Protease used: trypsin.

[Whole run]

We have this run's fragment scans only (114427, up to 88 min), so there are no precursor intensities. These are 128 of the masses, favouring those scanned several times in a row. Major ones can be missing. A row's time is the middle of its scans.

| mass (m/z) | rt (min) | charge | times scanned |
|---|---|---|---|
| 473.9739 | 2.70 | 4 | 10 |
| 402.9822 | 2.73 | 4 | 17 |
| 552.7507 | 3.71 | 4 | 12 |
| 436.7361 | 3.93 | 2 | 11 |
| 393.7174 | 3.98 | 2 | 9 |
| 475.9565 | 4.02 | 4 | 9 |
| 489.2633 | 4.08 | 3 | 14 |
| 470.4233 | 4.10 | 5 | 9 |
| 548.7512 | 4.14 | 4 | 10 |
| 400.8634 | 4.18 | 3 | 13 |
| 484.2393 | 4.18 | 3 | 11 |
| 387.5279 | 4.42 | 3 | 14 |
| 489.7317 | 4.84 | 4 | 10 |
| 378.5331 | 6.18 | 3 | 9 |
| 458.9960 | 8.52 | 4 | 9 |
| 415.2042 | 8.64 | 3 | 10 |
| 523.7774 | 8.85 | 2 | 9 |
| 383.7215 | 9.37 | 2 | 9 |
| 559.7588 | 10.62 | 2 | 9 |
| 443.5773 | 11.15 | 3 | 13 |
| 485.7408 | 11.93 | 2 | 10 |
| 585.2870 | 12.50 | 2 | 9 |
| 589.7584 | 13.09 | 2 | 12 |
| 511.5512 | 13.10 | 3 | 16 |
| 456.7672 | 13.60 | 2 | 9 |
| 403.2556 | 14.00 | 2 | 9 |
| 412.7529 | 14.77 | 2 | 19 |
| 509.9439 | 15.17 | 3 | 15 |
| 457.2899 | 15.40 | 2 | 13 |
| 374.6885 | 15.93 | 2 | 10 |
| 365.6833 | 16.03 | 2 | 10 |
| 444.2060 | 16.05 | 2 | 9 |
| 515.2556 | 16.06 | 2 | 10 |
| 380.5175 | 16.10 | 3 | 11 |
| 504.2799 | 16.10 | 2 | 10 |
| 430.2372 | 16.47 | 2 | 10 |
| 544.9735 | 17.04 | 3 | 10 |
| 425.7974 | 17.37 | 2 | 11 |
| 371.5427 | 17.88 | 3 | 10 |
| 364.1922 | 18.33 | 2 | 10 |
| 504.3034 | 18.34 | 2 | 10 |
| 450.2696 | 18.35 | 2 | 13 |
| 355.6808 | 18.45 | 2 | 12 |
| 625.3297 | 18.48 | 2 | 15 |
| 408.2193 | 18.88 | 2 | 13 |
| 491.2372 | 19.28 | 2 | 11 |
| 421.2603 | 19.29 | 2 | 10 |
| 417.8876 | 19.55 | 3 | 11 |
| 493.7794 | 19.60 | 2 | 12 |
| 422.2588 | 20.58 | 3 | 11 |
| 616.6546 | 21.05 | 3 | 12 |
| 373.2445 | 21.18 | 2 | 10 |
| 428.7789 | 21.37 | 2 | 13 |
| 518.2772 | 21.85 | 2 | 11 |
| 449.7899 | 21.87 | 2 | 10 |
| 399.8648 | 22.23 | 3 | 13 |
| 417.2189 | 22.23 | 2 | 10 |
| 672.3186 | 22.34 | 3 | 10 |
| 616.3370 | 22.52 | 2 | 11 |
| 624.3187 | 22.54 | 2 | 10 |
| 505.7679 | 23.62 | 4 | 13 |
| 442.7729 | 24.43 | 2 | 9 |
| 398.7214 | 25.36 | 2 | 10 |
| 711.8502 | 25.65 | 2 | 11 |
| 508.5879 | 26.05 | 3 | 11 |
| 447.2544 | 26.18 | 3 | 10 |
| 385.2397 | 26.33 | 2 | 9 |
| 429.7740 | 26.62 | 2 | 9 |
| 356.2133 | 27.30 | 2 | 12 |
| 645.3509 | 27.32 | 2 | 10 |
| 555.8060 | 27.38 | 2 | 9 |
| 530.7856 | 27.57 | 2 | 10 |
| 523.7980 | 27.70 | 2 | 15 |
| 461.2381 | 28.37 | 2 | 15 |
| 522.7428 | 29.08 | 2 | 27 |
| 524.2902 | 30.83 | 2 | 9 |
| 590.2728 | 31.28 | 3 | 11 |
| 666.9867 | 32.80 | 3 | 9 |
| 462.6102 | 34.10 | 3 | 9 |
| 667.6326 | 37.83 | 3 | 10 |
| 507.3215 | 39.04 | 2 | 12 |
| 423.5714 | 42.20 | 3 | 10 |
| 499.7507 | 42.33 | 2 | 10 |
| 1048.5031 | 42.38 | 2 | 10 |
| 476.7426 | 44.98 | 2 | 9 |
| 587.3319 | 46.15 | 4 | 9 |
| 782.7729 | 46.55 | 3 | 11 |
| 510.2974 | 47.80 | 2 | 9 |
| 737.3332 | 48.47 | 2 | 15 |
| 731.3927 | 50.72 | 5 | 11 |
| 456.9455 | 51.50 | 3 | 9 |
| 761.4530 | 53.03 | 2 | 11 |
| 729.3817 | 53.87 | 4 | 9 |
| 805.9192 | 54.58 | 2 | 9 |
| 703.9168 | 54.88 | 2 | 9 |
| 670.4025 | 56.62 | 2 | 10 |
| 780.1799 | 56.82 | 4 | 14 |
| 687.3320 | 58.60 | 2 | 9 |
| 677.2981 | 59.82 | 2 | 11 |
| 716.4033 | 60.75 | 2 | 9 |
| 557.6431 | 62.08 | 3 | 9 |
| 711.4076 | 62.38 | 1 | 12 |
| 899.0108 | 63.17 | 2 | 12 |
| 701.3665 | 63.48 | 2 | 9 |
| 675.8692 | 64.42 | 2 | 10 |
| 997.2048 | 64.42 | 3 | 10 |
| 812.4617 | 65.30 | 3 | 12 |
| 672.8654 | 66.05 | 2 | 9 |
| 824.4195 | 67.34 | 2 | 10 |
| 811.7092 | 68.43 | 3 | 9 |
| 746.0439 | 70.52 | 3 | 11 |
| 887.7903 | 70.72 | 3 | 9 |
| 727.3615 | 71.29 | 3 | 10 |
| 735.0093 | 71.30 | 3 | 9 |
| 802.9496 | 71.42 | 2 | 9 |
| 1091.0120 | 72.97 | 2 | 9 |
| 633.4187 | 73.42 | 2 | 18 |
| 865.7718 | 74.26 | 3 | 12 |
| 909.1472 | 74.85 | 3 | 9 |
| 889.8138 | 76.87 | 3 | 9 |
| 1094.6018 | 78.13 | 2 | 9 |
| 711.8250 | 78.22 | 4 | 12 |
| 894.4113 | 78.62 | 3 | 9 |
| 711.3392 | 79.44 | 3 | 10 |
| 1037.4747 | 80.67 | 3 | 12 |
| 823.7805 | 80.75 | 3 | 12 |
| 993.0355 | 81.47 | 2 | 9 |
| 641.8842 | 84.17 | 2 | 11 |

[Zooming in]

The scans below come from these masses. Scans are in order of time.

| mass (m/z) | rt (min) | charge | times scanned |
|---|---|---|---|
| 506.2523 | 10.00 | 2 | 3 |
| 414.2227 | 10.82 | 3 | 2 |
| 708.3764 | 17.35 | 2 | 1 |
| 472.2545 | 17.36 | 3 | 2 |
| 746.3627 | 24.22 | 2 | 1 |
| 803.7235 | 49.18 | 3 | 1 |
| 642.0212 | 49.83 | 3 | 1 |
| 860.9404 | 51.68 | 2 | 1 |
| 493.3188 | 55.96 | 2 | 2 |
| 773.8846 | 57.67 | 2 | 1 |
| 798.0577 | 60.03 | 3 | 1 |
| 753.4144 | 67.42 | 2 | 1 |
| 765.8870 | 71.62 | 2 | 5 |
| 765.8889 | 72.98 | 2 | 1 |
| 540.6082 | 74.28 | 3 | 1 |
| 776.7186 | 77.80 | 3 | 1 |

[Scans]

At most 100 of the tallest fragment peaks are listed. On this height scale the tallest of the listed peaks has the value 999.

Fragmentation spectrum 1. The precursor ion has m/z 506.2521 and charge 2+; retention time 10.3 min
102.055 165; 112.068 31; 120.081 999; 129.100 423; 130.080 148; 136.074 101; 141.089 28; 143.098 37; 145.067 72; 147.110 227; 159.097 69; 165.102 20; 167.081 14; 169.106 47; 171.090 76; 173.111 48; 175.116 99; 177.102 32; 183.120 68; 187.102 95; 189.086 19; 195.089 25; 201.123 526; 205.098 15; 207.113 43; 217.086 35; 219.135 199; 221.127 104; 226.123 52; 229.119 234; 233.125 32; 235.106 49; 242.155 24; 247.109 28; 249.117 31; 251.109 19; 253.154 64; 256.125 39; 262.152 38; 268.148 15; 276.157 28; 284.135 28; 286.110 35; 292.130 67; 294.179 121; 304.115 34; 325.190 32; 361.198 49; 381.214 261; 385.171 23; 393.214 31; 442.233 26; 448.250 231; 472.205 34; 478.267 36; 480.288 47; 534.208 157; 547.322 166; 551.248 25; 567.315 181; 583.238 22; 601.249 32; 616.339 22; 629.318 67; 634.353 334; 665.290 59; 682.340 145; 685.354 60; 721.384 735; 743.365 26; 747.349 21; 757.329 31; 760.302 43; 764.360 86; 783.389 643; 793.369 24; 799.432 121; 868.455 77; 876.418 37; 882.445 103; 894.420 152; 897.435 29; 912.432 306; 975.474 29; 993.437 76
Explained peaks: 147.110 [y1 +K], 294.179 [y2 +F], 381.214 [y3 +S], 567.315 [y5 +SV], 682.340 [y6 +D], 783.389 [y7 +T], 912.432 [y8 +E], 229.119 [b2 +VE], 894.420 [y8-H2O], 201.123 [a2], 207.113 [internal-SF-CO], 235.106 [internal-SF], 304.115 [internal-TDS], 102.055 [immonium E], 120.081 [immonium F]
Match: VETDSVSFK, probability 99%

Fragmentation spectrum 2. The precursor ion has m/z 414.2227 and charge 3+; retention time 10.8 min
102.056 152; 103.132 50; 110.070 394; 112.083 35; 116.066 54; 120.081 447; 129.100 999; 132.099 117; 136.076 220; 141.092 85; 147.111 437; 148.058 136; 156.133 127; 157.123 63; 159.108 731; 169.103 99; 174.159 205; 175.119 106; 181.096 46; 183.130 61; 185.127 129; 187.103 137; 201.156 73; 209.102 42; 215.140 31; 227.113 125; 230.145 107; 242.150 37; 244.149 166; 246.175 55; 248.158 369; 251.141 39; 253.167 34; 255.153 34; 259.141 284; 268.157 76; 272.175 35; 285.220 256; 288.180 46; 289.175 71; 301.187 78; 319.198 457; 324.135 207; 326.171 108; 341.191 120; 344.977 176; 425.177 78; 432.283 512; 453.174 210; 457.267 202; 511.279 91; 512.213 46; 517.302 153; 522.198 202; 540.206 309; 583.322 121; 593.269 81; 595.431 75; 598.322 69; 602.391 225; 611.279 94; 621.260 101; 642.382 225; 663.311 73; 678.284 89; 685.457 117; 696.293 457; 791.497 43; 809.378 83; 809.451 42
Explained peaks: 147.111 [y1 +K], 248.158 [y2 +T], 319.198 [y3 +A], 432.283 [y4 +I], 602.391 [y6 +GI], 324.135 [b3 +DAH], 453.174 [b4 +E], 540.206 [b5 +S], 696.293 [b7 +VG], 809.378 [b8 +I], 301.187 [y3-H2O], 522.198 [b5-H2O], 621.260 [b6-H2O], 678.284 [b7-H2O], 425.177 [a4], 512.213 [a5], 102.056 [immonium E], 110.070 [immonium H]
Match: DAHESVGIIATK, probability 99%

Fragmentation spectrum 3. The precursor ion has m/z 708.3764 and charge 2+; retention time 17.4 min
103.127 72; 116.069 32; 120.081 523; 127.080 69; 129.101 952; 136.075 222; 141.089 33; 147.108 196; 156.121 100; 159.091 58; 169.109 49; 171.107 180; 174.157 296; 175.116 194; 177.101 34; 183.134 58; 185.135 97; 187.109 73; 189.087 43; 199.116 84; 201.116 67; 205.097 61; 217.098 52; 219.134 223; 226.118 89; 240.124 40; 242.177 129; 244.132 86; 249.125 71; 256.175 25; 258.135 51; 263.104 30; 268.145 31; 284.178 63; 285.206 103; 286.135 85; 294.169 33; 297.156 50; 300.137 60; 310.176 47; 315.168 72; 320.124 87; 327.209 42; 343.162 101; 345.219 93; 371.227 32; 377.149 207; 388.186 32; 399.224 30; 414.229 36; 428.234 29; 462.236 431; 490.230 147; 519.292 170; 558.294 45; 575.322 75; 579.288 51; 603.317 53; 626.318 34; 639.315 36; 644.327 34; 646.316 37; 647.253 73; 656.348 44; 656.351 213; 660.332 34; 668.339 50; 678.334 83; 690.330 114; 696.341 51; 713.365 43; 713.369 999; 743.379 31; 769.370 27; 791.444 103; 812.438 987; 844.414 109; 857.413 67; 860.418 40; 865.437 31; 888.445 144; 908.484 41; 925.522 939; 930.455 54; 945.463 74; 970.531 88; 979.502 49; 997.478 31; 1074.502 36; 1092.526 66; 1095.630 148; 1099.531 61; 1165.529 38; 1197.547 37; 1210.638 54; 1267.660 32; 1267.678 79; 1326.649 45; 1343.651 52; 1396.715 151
Explained peaks: 175.116 [y1 +R], 519.292 [y5], 656.348 [y6 +H], 713.369 [y7 +G], 812.438 [y8 +V], 925.522 [y9 +I], 1095.630 [y11 +GI], 1267.678 [y13 +GD], 205.097 [b2 +FG], 320.124 [b3 +D], 377.149 [b4 +G], 490.230 [b5 +I], 603.317 [b6 +I], 256.175 [y2-H2O], 639.315 [y6-NH3], 696.341 [y7-NH3], 177.101 [a2], 462.236 [a5], 575.322 [a6], 189.087 [internal-ST], 343.162 [internal-GDGI], 399.224 [internal-DGII], 120.081 [immonium F]
Match: FGDGIIVGHGSTVR picked at isotope +1, probability 99%

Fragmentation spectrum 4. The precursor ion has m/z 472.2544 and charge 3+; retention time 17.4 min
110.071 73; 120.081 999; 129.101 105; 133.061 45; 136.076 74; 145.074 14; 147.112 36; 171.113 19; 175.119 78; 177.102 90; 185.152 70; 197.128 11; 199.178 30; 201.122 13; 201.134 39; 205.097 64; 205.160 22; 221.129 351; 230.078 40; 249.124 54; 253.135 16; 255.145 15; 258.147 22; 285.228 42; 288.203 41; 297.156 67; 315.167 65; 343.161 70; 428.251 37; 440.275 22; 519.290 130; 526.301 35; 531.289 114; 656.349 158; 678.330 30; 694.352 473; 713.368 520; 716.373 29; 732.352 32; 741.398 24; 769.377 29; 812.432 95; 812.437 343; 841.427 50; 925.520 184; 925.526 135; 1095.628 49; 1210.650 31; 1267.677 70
Explained peaks: 175.119 [y1 +R], 519.290 [y5], 656.349 [y6 +H], 713.368 [y7 +G], 812.437 [y8 +V], 925.520 [y9 +I], 1095.628 [y11 +GI], 1210.650 [y12 +D], 1267.677 [y13 +G], 205.097 [b2 +FG], 741.398 [b8-H2O], 177.102 [a2], 171.113 [internal-GI], 201.122 [internal-TV], 230.078 [internal-GDG], 343.161 [internal-GDGI], 110.071 [immonium H], 120.081 [immonium F]
Match: FGDGIIVGHGSTVR, probability 99%

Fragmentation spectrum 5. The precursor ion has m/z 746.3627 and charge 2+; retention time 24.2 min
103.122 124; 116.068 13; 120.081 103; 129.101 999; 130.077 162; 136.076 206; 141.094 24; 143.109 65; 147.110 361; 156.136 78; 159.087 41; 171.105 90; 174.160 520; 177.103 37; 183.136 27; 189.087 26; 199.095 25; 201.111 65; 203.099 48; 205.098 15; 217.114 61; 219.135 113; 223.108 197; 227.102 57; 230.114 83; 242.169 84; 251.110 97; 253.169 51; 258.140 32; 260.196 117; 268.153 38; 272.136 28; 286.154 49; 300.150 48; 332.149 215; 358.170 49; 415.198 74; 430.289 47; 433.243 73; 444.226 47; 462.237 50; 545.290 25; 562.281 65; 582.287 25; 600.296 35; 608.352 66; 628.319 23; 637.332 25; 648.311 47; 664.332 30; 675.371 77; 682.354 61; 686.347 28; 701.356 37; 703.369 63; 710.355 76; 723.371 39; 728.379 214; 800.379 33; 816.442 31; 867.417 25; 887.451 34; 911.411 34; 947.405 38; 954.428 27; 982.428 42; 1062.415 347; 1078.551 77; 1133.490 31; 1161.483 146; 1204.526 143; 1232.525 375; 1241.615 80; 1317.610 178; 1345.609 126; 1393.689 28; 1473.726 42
Explained peaks: 147.110 [y1 +K], 260.196 [y2 +L], 816.442 [y7], 1078.551 [y9 +FD], 1241.615 [y10 +Y], 1062.415 [b8], 1161.483 [b9 +V], 1232.525 [b10 +A], 1345.609 [b11 +L], 129.101 [y1-H2O], 223.108 [a2], 1133.490 [a9], 1204.526 [a10], 1317.610 [a11], 120.081 [immonium F], 136.076 [immonium Y]
Match: SYYFDRDDVALK, probability 85%; else other, probability 15%

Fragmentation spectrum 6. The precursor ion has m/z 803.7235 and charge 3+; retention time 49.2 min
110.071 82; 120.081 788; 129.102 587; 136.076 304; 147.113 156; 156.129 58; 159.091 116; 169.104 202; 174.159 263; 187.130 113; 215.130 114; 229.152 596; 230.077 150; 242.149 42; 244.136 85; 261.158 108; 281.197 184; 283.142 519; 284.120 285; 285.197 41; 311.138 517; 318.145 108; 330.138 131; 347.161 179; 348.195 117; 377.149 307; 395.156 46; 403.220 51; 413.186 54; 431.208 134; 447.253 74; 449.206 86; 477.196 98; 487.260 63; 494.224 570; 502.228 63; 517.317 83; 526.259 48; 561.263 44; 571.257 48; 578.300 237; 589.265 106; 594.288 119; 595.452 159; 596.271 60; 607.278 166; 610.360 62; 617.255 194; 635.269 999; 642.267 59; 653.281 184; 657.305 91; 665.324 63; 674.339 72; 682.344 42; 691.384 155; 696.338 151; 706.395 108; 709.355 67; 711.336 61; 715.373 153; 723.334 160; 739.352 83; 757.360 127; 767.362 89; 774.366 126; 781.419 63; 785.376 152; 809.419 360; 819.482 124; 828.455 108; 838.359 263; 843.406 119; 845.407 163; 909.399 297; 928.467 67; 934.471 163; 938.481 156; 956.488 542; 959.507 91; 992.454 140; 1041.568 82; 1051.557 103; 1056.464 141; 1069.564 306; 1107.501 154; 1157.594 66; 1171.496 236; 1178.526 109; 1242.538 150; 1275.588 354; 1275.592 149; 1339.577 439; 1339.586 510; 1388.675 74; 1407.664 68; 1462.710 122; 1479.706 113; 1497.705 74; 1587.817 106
Explained peaks: 147.113 [y1 +K], 261.158 [y2 +N], 447.253 [y4 +VS], 594.288 [y5 +M[Oxidation]], 723.334 [y6 +E], 838.359 [y7 +D], 909.399 [y8 +A], 1056.464 [y9 +F], 1171.496 [y10 +D], 1242.538 [y11 +A], 1339.586 [y12 +P], 696.338 [b6], 809.419 [b7 +I], 956.488 [b8 +F], 1069.564 [b9 +I], 843.406 [b15^2], 129.102 [y1-H2O], 215.130 [y4-H2O^2], 774.366 [y7-CH4SO], 1107.501 [y10-CH4SO], 1178.526 [y11-CH4SO], 1275.588 [y12-CH4SO], 1388.675 [y13-CH4SO], 938.481 [b8-H2O], 1051.557 [b9-H2O], 781.419 [a7], 318.145 [internal-PGY], 502.228 [internal-PADFA], 578.300 [internal-PGYIF], 617.255 [internal-PADFAD], 691.384 [internal-PGYIFI], 120.081 [immonium F], 136.076 [immonium Y]
Match: YSKPGYIFIPADFADEM[Oxidation]VSNK picked at isotope +1, probability 99%

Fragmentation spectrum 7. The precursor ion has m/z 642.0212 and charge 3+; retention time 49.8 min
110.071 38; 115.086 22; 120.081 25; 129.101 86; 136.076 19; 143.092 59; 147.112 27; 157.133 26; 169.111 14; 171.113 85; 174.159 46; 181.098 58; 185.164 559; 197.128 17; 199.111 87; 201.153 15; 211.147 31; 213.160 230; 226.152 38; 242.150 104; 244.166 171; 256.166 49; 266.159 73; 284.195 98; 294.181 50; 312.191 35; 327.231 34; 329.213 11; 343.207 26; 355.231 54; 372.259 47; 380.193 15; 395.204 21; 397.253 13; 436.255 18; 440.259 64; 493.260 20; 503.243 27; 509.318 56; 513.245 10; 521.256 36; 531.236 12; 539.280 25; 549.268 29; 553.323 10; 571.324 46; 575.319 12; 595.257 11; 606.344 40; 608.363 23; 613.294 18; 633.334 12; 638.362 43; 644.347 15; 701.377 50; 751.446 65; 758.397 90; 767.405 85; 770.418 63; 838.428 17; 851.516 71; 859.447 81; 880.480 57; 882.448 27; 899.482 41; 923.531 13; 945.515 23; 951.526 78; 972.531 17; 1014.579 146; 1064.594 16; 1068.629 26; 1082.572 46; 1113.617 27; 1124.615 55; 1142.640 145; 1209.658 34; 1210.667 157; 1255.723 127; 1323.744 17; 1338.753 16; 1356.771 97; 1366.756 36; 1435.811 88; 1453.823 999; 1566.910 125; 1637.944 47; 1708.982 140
Explained peaks: 343.207 [y3 +PAR], 644.347 [y6 +GMI], 701.377 [y7 +G], 758.397 [y8 +G], 859.447 [y9 +T], 972.531 [y10 +I], 767.405 [b7], 880.480 [b8 +I], 951.526 [b9 +A], 923.531 [a9]
Match: GERPDVIIAITGGGMIPAR picked at isotope +1, probability 90%

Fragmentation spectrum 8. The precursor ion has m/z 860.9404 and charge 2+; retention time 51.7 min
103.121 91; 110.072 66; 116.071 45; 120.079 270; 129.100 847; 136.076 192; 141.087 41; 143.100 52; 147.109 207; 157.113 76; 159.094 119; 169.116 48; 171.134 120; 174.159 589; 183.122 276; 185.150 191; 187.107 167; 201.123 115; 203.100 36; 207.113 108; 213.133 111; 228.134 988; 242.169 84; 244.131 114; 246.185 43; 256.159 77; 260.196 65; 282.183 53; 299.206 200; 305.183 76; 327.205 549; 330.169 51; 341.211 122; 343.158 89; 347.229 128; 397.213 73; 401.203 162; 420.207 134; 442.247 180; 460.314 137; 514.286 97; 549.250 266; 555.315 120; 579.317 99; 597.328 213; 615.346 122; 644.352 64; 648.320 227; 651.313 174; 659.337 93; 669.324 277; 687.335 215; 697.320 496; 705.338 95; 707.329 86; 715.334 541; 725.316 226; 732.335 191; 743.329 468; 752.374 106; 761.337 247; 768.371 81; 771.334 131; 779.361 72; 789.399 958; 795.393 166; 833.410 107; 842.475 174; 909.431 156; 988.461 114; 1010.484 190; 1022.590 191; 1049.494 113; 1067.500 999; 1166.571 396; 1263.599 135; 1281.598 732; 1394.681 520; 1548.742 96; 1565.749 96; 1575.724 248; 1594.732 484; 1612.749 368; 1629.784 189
Explained peaks: 305.183 [y3 +ASK], 420.207 [y4 +D], 549.250 [y5 +E], 648.320 [y6 +V], 795.393 [y7 +F], 909.431 [y8 +N], 1010.484 [y9 +T], 1067.500 [y10 +G], 1166.571 [y11 +V], 1281.598 [y12 +D], 1394.681 [y13 +I], 228.134 [b3 +GAV], 327.205 [b4 +V], 555.315 [b6 +ID], 1049.494 [y10-H2O], 1263.599 [y12-H2O], 299.206 [a4], 120.079 [immonium F]
Match: GAVVIDVGTNFVEDASK, probability 99%

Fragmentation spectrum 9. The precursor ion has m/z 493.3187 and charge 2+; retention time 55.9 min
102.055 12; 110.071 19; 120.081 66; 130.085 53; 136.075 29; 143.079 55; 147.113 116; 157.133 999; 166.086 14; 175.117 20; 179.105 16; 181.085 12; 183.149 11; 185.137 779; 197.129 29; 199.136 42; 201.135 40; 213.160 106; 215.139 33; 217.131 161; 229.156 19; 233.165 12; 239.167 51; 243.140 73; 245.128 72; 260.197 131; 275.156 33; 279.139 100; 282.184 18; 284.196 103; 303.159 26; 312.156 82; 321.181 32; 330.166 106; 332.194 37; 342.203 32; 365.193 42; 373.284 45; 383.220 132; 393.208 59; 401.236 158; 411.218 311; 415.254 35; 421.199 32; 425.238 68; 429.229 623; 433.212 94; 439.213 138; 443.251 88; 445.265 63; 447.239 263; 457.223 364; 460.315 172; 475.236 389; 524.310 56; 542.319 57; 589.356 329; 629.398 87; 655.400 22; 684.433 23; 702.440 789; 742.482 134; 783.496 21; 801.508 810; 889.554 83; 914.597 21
Explained peaks: 147.113 [y1 +K], 260.197 [y2 +L], 373.284 [y3 +L], 460.315 [y4 +S], 589.356 [y5 +E], 702.440 [y6 +L], 801.508 [y7 +V], 914.597 [y8 +L], 284.196 [b3 +ALV], 130.085 [y1-NH3], 684.433 [y6-H2O], 783.496 [y7-H2O], 157.133 [a2], 312.156 [internal-LES-H2O], 330.166 [internal-LES], 342.203 [internal-VLE], 443.251 [internal-LESL], 102.055 [immonium E]
Match: ALVLESLLK, probability 99%

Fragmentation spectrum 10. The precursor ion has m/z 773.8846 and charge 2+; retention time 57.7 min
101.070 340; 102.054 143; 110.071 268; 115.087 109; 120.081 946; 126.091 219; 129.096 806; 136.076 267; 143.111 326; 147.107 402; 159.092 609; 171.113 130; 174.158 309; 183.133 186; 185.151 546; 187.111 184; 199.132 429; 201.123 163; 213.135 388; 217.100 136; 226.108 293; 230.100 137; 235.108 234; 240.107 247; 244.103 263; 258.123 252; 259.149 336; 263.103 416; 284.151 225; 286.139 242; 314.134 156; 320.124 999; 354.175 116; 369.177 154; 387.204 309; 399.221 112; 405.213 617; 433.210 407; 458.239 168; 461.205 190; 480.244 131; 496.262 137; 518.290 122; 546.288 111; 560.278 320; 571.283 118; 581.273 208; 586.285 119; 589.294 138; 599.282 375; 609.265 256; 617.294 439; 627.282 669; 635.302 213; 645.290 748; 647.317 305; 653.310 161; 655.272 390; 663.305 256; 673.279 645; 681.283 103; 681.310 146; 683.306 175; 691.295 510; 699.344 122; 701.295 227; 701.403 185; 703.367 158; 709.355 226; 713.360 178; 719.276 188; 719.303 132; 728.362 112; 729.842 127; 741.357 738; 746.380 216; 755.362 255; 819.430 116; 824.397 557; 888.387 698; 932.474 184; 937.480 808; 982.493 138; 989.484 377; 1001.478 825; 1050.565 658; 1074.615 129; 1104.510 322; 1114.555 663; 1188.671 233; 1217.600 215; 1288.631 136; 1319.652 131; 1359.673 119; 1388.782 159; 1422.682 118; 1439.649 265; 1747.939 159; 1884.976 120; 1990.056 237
Explained peaks: 480.244 [y4], 741.357 [y7 +GGF], 888.387 [y8 +M[Oxidation]], 1001.478 [y9 +I], 1114.555 [y10 +I], 263.103 [b2 +FD], 320.124 [b3 +G], 433.210 [b4 +I], 546.288 [b5 +I], 824.397 [y8-CH4SO], 937.480 [y9-CH4SO], 1050.565 [y10-CH4SO], 235.108 [a2], 405.213 [a4], 286.139 [internal-DGI], 399.221 [internal-DGII], 102.054 [immonium E], 120.081 [immonium F]
Match: FDGIIIM[Oxidation]GGFEGFK, probability 99%

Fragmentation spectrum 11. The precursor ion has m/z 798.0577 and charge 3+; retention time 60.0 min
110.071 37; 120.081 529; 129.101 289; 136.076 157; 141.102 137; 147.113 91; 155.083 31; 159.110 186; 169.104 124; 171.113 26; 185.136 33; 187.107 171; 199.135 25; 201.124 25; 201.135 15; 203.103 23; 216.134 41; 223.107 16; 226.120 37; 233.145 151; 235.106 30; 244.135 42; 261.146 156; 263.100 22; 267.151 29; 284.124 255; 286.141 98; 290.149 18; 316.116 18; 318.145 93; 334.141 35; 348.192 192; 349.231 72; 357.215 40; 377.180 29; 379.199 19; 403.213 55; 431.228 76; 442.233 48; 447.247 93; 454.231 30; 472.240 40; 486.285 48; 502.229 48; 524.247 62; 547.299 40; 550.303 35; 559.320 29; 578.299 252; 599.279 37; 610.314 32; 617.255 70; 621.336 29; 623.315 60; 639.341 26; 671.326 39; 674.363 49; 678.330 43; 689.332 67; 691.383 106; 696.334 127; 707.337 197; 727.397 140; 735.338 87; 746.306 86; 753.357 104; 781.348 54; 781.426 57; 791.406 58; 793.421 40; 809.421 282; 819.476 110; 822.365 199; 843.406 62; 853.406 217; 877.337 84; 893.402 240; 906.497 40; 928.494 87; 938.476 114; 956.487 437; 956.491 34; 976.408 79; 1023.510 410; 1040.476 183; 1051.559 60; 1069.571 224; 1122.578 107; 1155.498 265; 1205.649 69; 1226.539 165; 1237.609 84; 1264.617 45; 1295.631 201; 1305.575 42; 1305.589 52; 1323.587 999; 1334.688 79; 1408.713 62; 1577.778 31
Explained peaks: 147.113 [y1 +K], 348.192 [y3 +SN], 578.299 [y5 +MV], 707.337 [y6 +E], 822.365 [y7 +D], 893.402 [y8 +A], 1040.476 [y9 +F], 1155.498 [y10 +D], 1226.539 [y11 +A], 1323.587 [y12 +P], 379.199 [b3 +YSK], 696.334 [b6 +PGY], 809.421 [b7 +I], 956.487 [b8 +F], 1069.571 [b9 +I], 843.406 [b15^2], 129.101 [y1-H2O], 689.332 [y6-H2O], 1305.575 [y12-H2O], 678.330 [b6-H2O], 791.406 [b7-H2O], 938.476 [b8-H2O], 1051.559 [b9-H2O], 1334.688 [b12-H2O], 223.107 [a2], 781.426 [a7], 928.494 [a8], 155.083 [internal-PG], 216.134 [internal-SK], 235.106 [internal-DF-CO], 263.100 [internal-DF], 284.124 [internal-PAD], 316.116 [internal-ADE], 318.145 [internal-PGY], 334.141 [internal-ADF], 431.228 [internal-PGYI], 502.229 [internal-PADFA], 617.255 [internal-PADFAD], 691.383 [internal-PGYIFI], 120.081 [immonium F], 136.076 [immonium Y]
Match: YSKPGYIFIPADFADEMVSNK, probability 99%
Probably co-isolated: SVLGDVGITEVFSDR (2+, m/z 797.41): 187.107 [b2], 357.215 [b4], 377.180 [y3], 472.240 [b5], 524.247 [y4], 623.315 [y5], 853.406 [y7], 1023.510 [y9], 1122.578 [y10], 1237.609 [y11]

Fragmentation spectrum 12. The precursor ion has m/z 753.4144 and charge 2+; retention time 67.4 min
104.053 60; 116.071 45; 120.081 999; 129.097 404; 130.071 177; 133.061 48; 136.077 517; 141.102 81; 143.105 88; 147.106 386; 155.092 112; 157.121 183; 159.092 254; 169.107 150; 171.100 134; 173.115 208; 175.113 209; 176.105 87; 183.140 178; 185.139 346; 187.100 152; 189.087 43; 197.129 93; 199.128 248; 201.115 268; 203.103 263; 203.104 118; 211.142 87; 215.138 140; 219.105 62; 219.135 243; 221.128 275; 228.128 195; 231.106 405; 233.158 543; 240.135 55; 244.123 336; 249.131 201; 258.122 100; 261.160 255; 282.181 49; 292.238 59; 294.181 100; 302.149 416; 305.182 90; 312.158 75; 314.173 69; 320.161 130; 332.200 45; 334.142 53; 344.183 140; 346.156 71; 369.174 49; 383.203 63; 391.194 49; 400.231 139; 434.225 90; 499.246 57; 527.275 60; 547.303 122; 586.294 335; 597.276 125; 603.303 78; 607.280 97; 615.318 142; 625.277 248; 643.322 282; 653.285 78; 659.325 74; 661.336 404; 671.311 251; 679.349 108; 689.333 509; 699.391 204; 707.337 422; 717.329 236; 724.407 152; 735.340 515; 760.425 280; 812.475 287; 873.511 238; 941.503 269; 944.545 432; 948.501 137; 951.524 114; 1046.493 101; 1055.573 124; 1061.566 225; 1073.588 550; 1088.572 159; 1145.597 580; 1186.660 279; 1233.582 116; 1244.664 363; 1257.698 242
Explained peaks: 305.182 [y3 +SAK], 434.225 [y4 +E], 547.303 [y5 +I], 760.425 [y7 +NV], 873.511 [y8 +L], 944.545 [y9 +A], 1073.588 [y10 +E], 1186.660 [y11 +I], 1257.698 [y12 +A], 320.161 [b3 +FTA], 302.149 [b3-H2O], 615.318 [b6-H2O], 941.503 [b9-H2O], 1055.573 [b10-NH3], 221.128 [a2], 314.173 [internal-AIE], 120.081 [immonium F]
Match: FTAIEALNVIESAK, probability 50%; else FTALEALNVIESAK, probability 50%
The sequence fits with Ile and with Leu.

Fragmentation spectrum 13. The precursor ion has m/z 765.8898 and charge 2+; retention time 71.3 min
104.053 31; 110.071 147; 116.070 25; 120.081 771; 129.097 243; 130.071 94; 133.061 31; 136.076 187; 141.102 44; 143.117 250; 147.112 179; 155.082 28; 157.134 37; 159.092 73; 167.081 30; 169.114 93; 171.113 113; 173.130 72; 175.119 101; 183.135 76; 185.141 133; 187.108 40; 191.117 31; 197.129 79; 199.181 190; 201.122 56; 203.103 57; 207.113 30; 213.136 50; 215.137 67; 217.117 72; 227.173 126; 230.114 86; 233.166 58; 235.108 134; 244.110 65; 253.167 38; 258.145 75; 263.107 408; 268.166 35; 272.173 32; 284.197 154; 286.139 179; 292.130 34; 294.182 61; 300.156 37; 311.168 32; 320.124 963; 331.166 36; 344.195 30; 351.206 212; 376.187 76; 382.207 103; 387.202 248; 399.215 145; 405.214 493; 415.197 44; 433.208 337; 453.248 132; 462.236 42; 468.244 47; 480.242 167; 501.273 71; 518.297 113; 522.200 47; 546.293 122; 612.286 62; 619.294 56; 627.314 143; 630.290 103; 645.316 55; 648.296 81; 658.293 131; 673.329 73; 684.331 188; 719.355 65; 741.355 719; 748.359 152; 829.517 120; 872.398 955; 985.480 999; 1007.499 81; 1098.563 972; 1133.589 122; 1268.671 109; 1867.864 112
Compared with scan 10, the neutral mass is about 15.99 Da lighter. The peaks in common include that scan's b3, b4, b5, y4 and y7. Shifted by that mass: scan 10's y8 to 872.398, y9 to 985.480, y10 to 1098.563.
Explained peaks: 147.112 [y1 +K], 294.182 [y2 +F], 351.206 [y3 +G], 480.242 [y4 +E], 627.314 [y5 +F], 684.331 [y6 +G], 741.355 [y7 +G], 872.398 [y8 +M], 985.480 [y9 +I], 1098.563 [y10 +I], 1268.671 [y12 +GI], 320.124 [b3 +FDG], 433.208 [b4 +I], 546.293 [b5 +I], 462.236 [y4-H2O], 415.197 [b4-H2O], 235.108 [a2], 292.130 [a3], 405.214 [a4], 518.297 [a5], 143.117 [internal-GI-CO], 171.113 [internal-GI], 199.181 [internal-II-CO], 227.173 [internal-II], 284.197 [internal-GII], 286.139 [internal-DGI], 104.053 [immonium M], 120.081 [immonium F]
Match: FDGIIIMGGFEGFK, probability 99%

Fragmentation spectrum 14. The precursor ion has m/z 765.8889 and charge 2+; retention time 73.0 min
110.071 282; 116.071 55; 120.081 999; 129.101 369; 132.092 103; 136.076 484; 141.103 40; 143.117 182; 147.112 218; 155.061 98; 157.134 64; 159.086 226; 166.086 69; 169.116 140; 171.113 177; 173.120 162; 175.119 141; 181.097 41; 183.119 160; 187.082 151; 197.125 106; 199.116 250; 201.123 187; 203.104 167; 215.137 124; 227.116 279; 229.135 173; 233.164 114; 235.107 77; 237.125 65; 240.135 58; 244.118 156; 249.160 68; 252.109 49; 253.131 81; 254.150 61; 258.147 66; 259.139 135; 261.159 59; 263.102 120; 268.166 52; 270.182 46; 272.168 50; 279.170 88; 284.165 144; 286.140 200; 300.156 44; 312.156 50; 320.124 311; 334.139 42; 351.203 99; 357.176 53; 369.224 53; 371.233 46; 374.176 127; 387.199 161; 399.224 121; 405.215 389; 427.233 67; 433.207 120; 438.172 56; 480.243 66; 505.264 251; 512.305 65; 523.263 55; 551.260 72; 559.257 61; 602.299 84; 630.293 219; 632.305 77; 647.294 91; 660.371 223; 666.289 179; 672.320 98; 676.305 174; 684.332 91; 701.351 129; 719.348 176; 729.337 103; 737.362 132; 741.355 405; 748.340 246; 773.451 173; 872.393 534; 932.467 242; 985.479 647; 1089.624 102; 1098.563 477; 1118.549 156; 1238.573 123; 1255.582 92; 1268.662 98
The same precursor as scan 13, but 2 min later. The peaks in common include that scan's y3, y4, y6, y7, y8, y9, y10 and y12.
Explained peaks: 147.112 [y1 +K], 351.203 [y3 +GF], 480.243 [y4 +E], 684.332 [y6 +GF], 741.355 [y7 +G], 872.393 [y8 +M], 985.479 [y9 +I], 1098.563 [y10 +I], 1268.662 [y12 +GI], 263.102 [b2 +FD], 320.124 [b3 +G], 433.207 [b4 +I], 129.101 [y1-H2O], 235.107 [a2], 405.215 [a4], 286.140 [internal-DGI], 334.139 [internal-GFE], 399.224 [internal-DGII], 120.081 [immonium F]
Match: FDGIIIMGGFEGFK, probability 99%

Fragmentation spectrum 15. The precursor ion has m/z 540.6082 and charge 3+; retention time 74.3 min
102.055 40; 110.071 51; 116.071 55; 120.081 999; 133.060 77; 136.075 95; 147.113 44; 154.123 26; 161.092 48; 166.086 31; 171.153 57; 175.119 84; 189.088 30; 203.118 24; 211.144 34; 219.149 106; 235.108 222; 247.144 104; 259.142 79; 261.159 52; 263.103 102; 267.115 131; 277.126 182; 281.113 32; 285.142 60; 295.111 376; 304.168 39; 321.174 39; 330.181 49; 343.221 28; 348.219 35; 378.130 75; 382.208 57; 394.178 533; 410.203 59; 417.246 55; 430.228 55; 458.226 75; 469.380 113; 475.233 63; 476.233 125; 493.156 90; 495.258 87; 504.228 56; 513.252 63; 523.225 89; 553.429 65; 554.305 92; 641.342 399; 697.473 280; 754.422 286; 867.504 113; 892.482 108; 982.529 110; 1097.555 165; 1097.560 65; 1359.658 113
Explained peaks: 175.119 [y1 +R], 417.246 [y3 +IE], 554.305 [y4 +H], 641.342 [y5 +S], 321.174 [y5^2], 754.422 [y6 +L], 867.504 [y7 +L], 982.529 [y8 +D], 1097.560 [y9 +D], 1359.658 [y11 +DF], 261.159 [b2 +FL], 378.130 [internal-DFD], 493.156 [internal-DFDD], 102.055 [immonium E], 110.071 [immonium H], 120.081 [immonium F]
Match: FLDFDDLLSHIER, probability 99%

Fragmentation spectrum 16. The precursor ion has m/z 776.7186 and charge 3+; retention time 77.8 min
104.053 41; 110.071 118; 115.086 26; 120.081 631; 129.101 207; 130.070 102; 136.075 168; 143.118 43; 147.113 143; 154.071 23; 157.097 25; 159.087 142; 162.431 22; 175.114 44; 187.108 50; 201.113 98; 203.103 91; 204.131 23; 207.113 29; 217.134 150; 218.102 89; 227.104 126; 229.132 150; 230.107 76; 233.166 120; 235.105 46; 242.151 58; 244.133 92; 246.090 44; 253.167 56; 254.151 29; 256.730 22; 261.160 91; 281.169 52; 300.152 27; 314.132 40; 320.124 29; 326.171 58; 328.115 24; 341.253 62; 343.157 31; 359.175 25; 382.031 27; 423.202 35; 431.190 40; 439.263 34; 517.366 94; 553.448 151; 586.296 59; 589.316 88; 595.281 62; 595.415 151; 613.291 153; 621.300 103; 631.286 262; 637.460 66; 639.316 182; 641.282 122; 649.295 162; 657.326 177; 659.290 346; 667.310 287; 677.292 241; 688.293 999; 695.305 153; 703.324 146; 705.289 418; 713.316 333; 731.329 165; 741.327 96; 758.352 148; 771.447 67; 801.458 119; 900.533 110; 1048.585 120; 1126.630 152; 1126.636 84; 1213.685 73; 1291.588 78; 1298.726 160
Explained peaks: 147.113 [y1 +K], 589.316 [y5], 801.458 [y7 +IV], 900.533 [y8 +V], 1126.636 [y10 +PE], 1213.685 [y11 +S], 246.090 [b2 +NM], 359.175 [b3 +L], 129.101 [y1-H2O], 244.133 [y2-H2O], 104.053 [immonium M], 120.081 [immonium F], 136.075 [immonium Y]
Match: NMLNTEYTFSPEVIVVDLDK picked at isotope +1, probability 50%; else NMLN[Deamidated]TEYTFSPEVIVVDLDK, probability 25%; else other, probability 25%
The extra dalton could be deamidation or an isotope peak.

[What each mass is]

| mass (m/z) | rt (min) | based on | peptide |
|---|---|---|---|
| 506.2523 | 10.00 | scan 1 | VETDSVSFK |
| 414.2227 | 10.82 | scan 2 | DAHESVGIIATK |
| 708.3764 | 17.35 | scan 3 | FGDGIIVGHGSTVR picked at isotope +1 |
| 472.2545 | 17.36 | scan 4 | FGDGIIVGHGSTVR |
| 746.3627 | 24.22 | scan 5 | SYYFDRDDVALK |
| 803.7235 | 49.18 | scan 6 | YSKPGYIFIPADFADEM[Oxidation]VSNK picked at isotope +1 |
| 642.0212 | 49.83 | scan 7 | GERPDVIIAITGGGMIPAR picked at isotope +1 |
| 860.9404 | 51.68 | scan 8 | GAVVIDVGTNFVEDASK |
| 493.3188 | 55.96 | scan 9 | ALVLESLLK |
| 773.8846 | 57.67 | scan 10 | FDGIIIM[Oxidation]GGFEGFK |
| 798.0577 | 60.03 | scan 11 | YSKPGYIFIPADFADEMVSNK |
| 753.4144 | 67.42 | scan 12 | FTAIEALNVIESAK (I or L uncertain) |
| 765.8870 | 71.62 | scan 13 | FDGIIIMGGFEGFK |
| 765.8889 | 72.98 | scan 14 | FDGIIIMGGFEGFK |
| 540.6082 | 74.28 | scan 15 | FLDFDDLLSHIER |
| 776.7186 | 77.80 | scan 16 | NMLNTEYTFSPEVIVVDLDK picked at isotope +1 (uncertain) |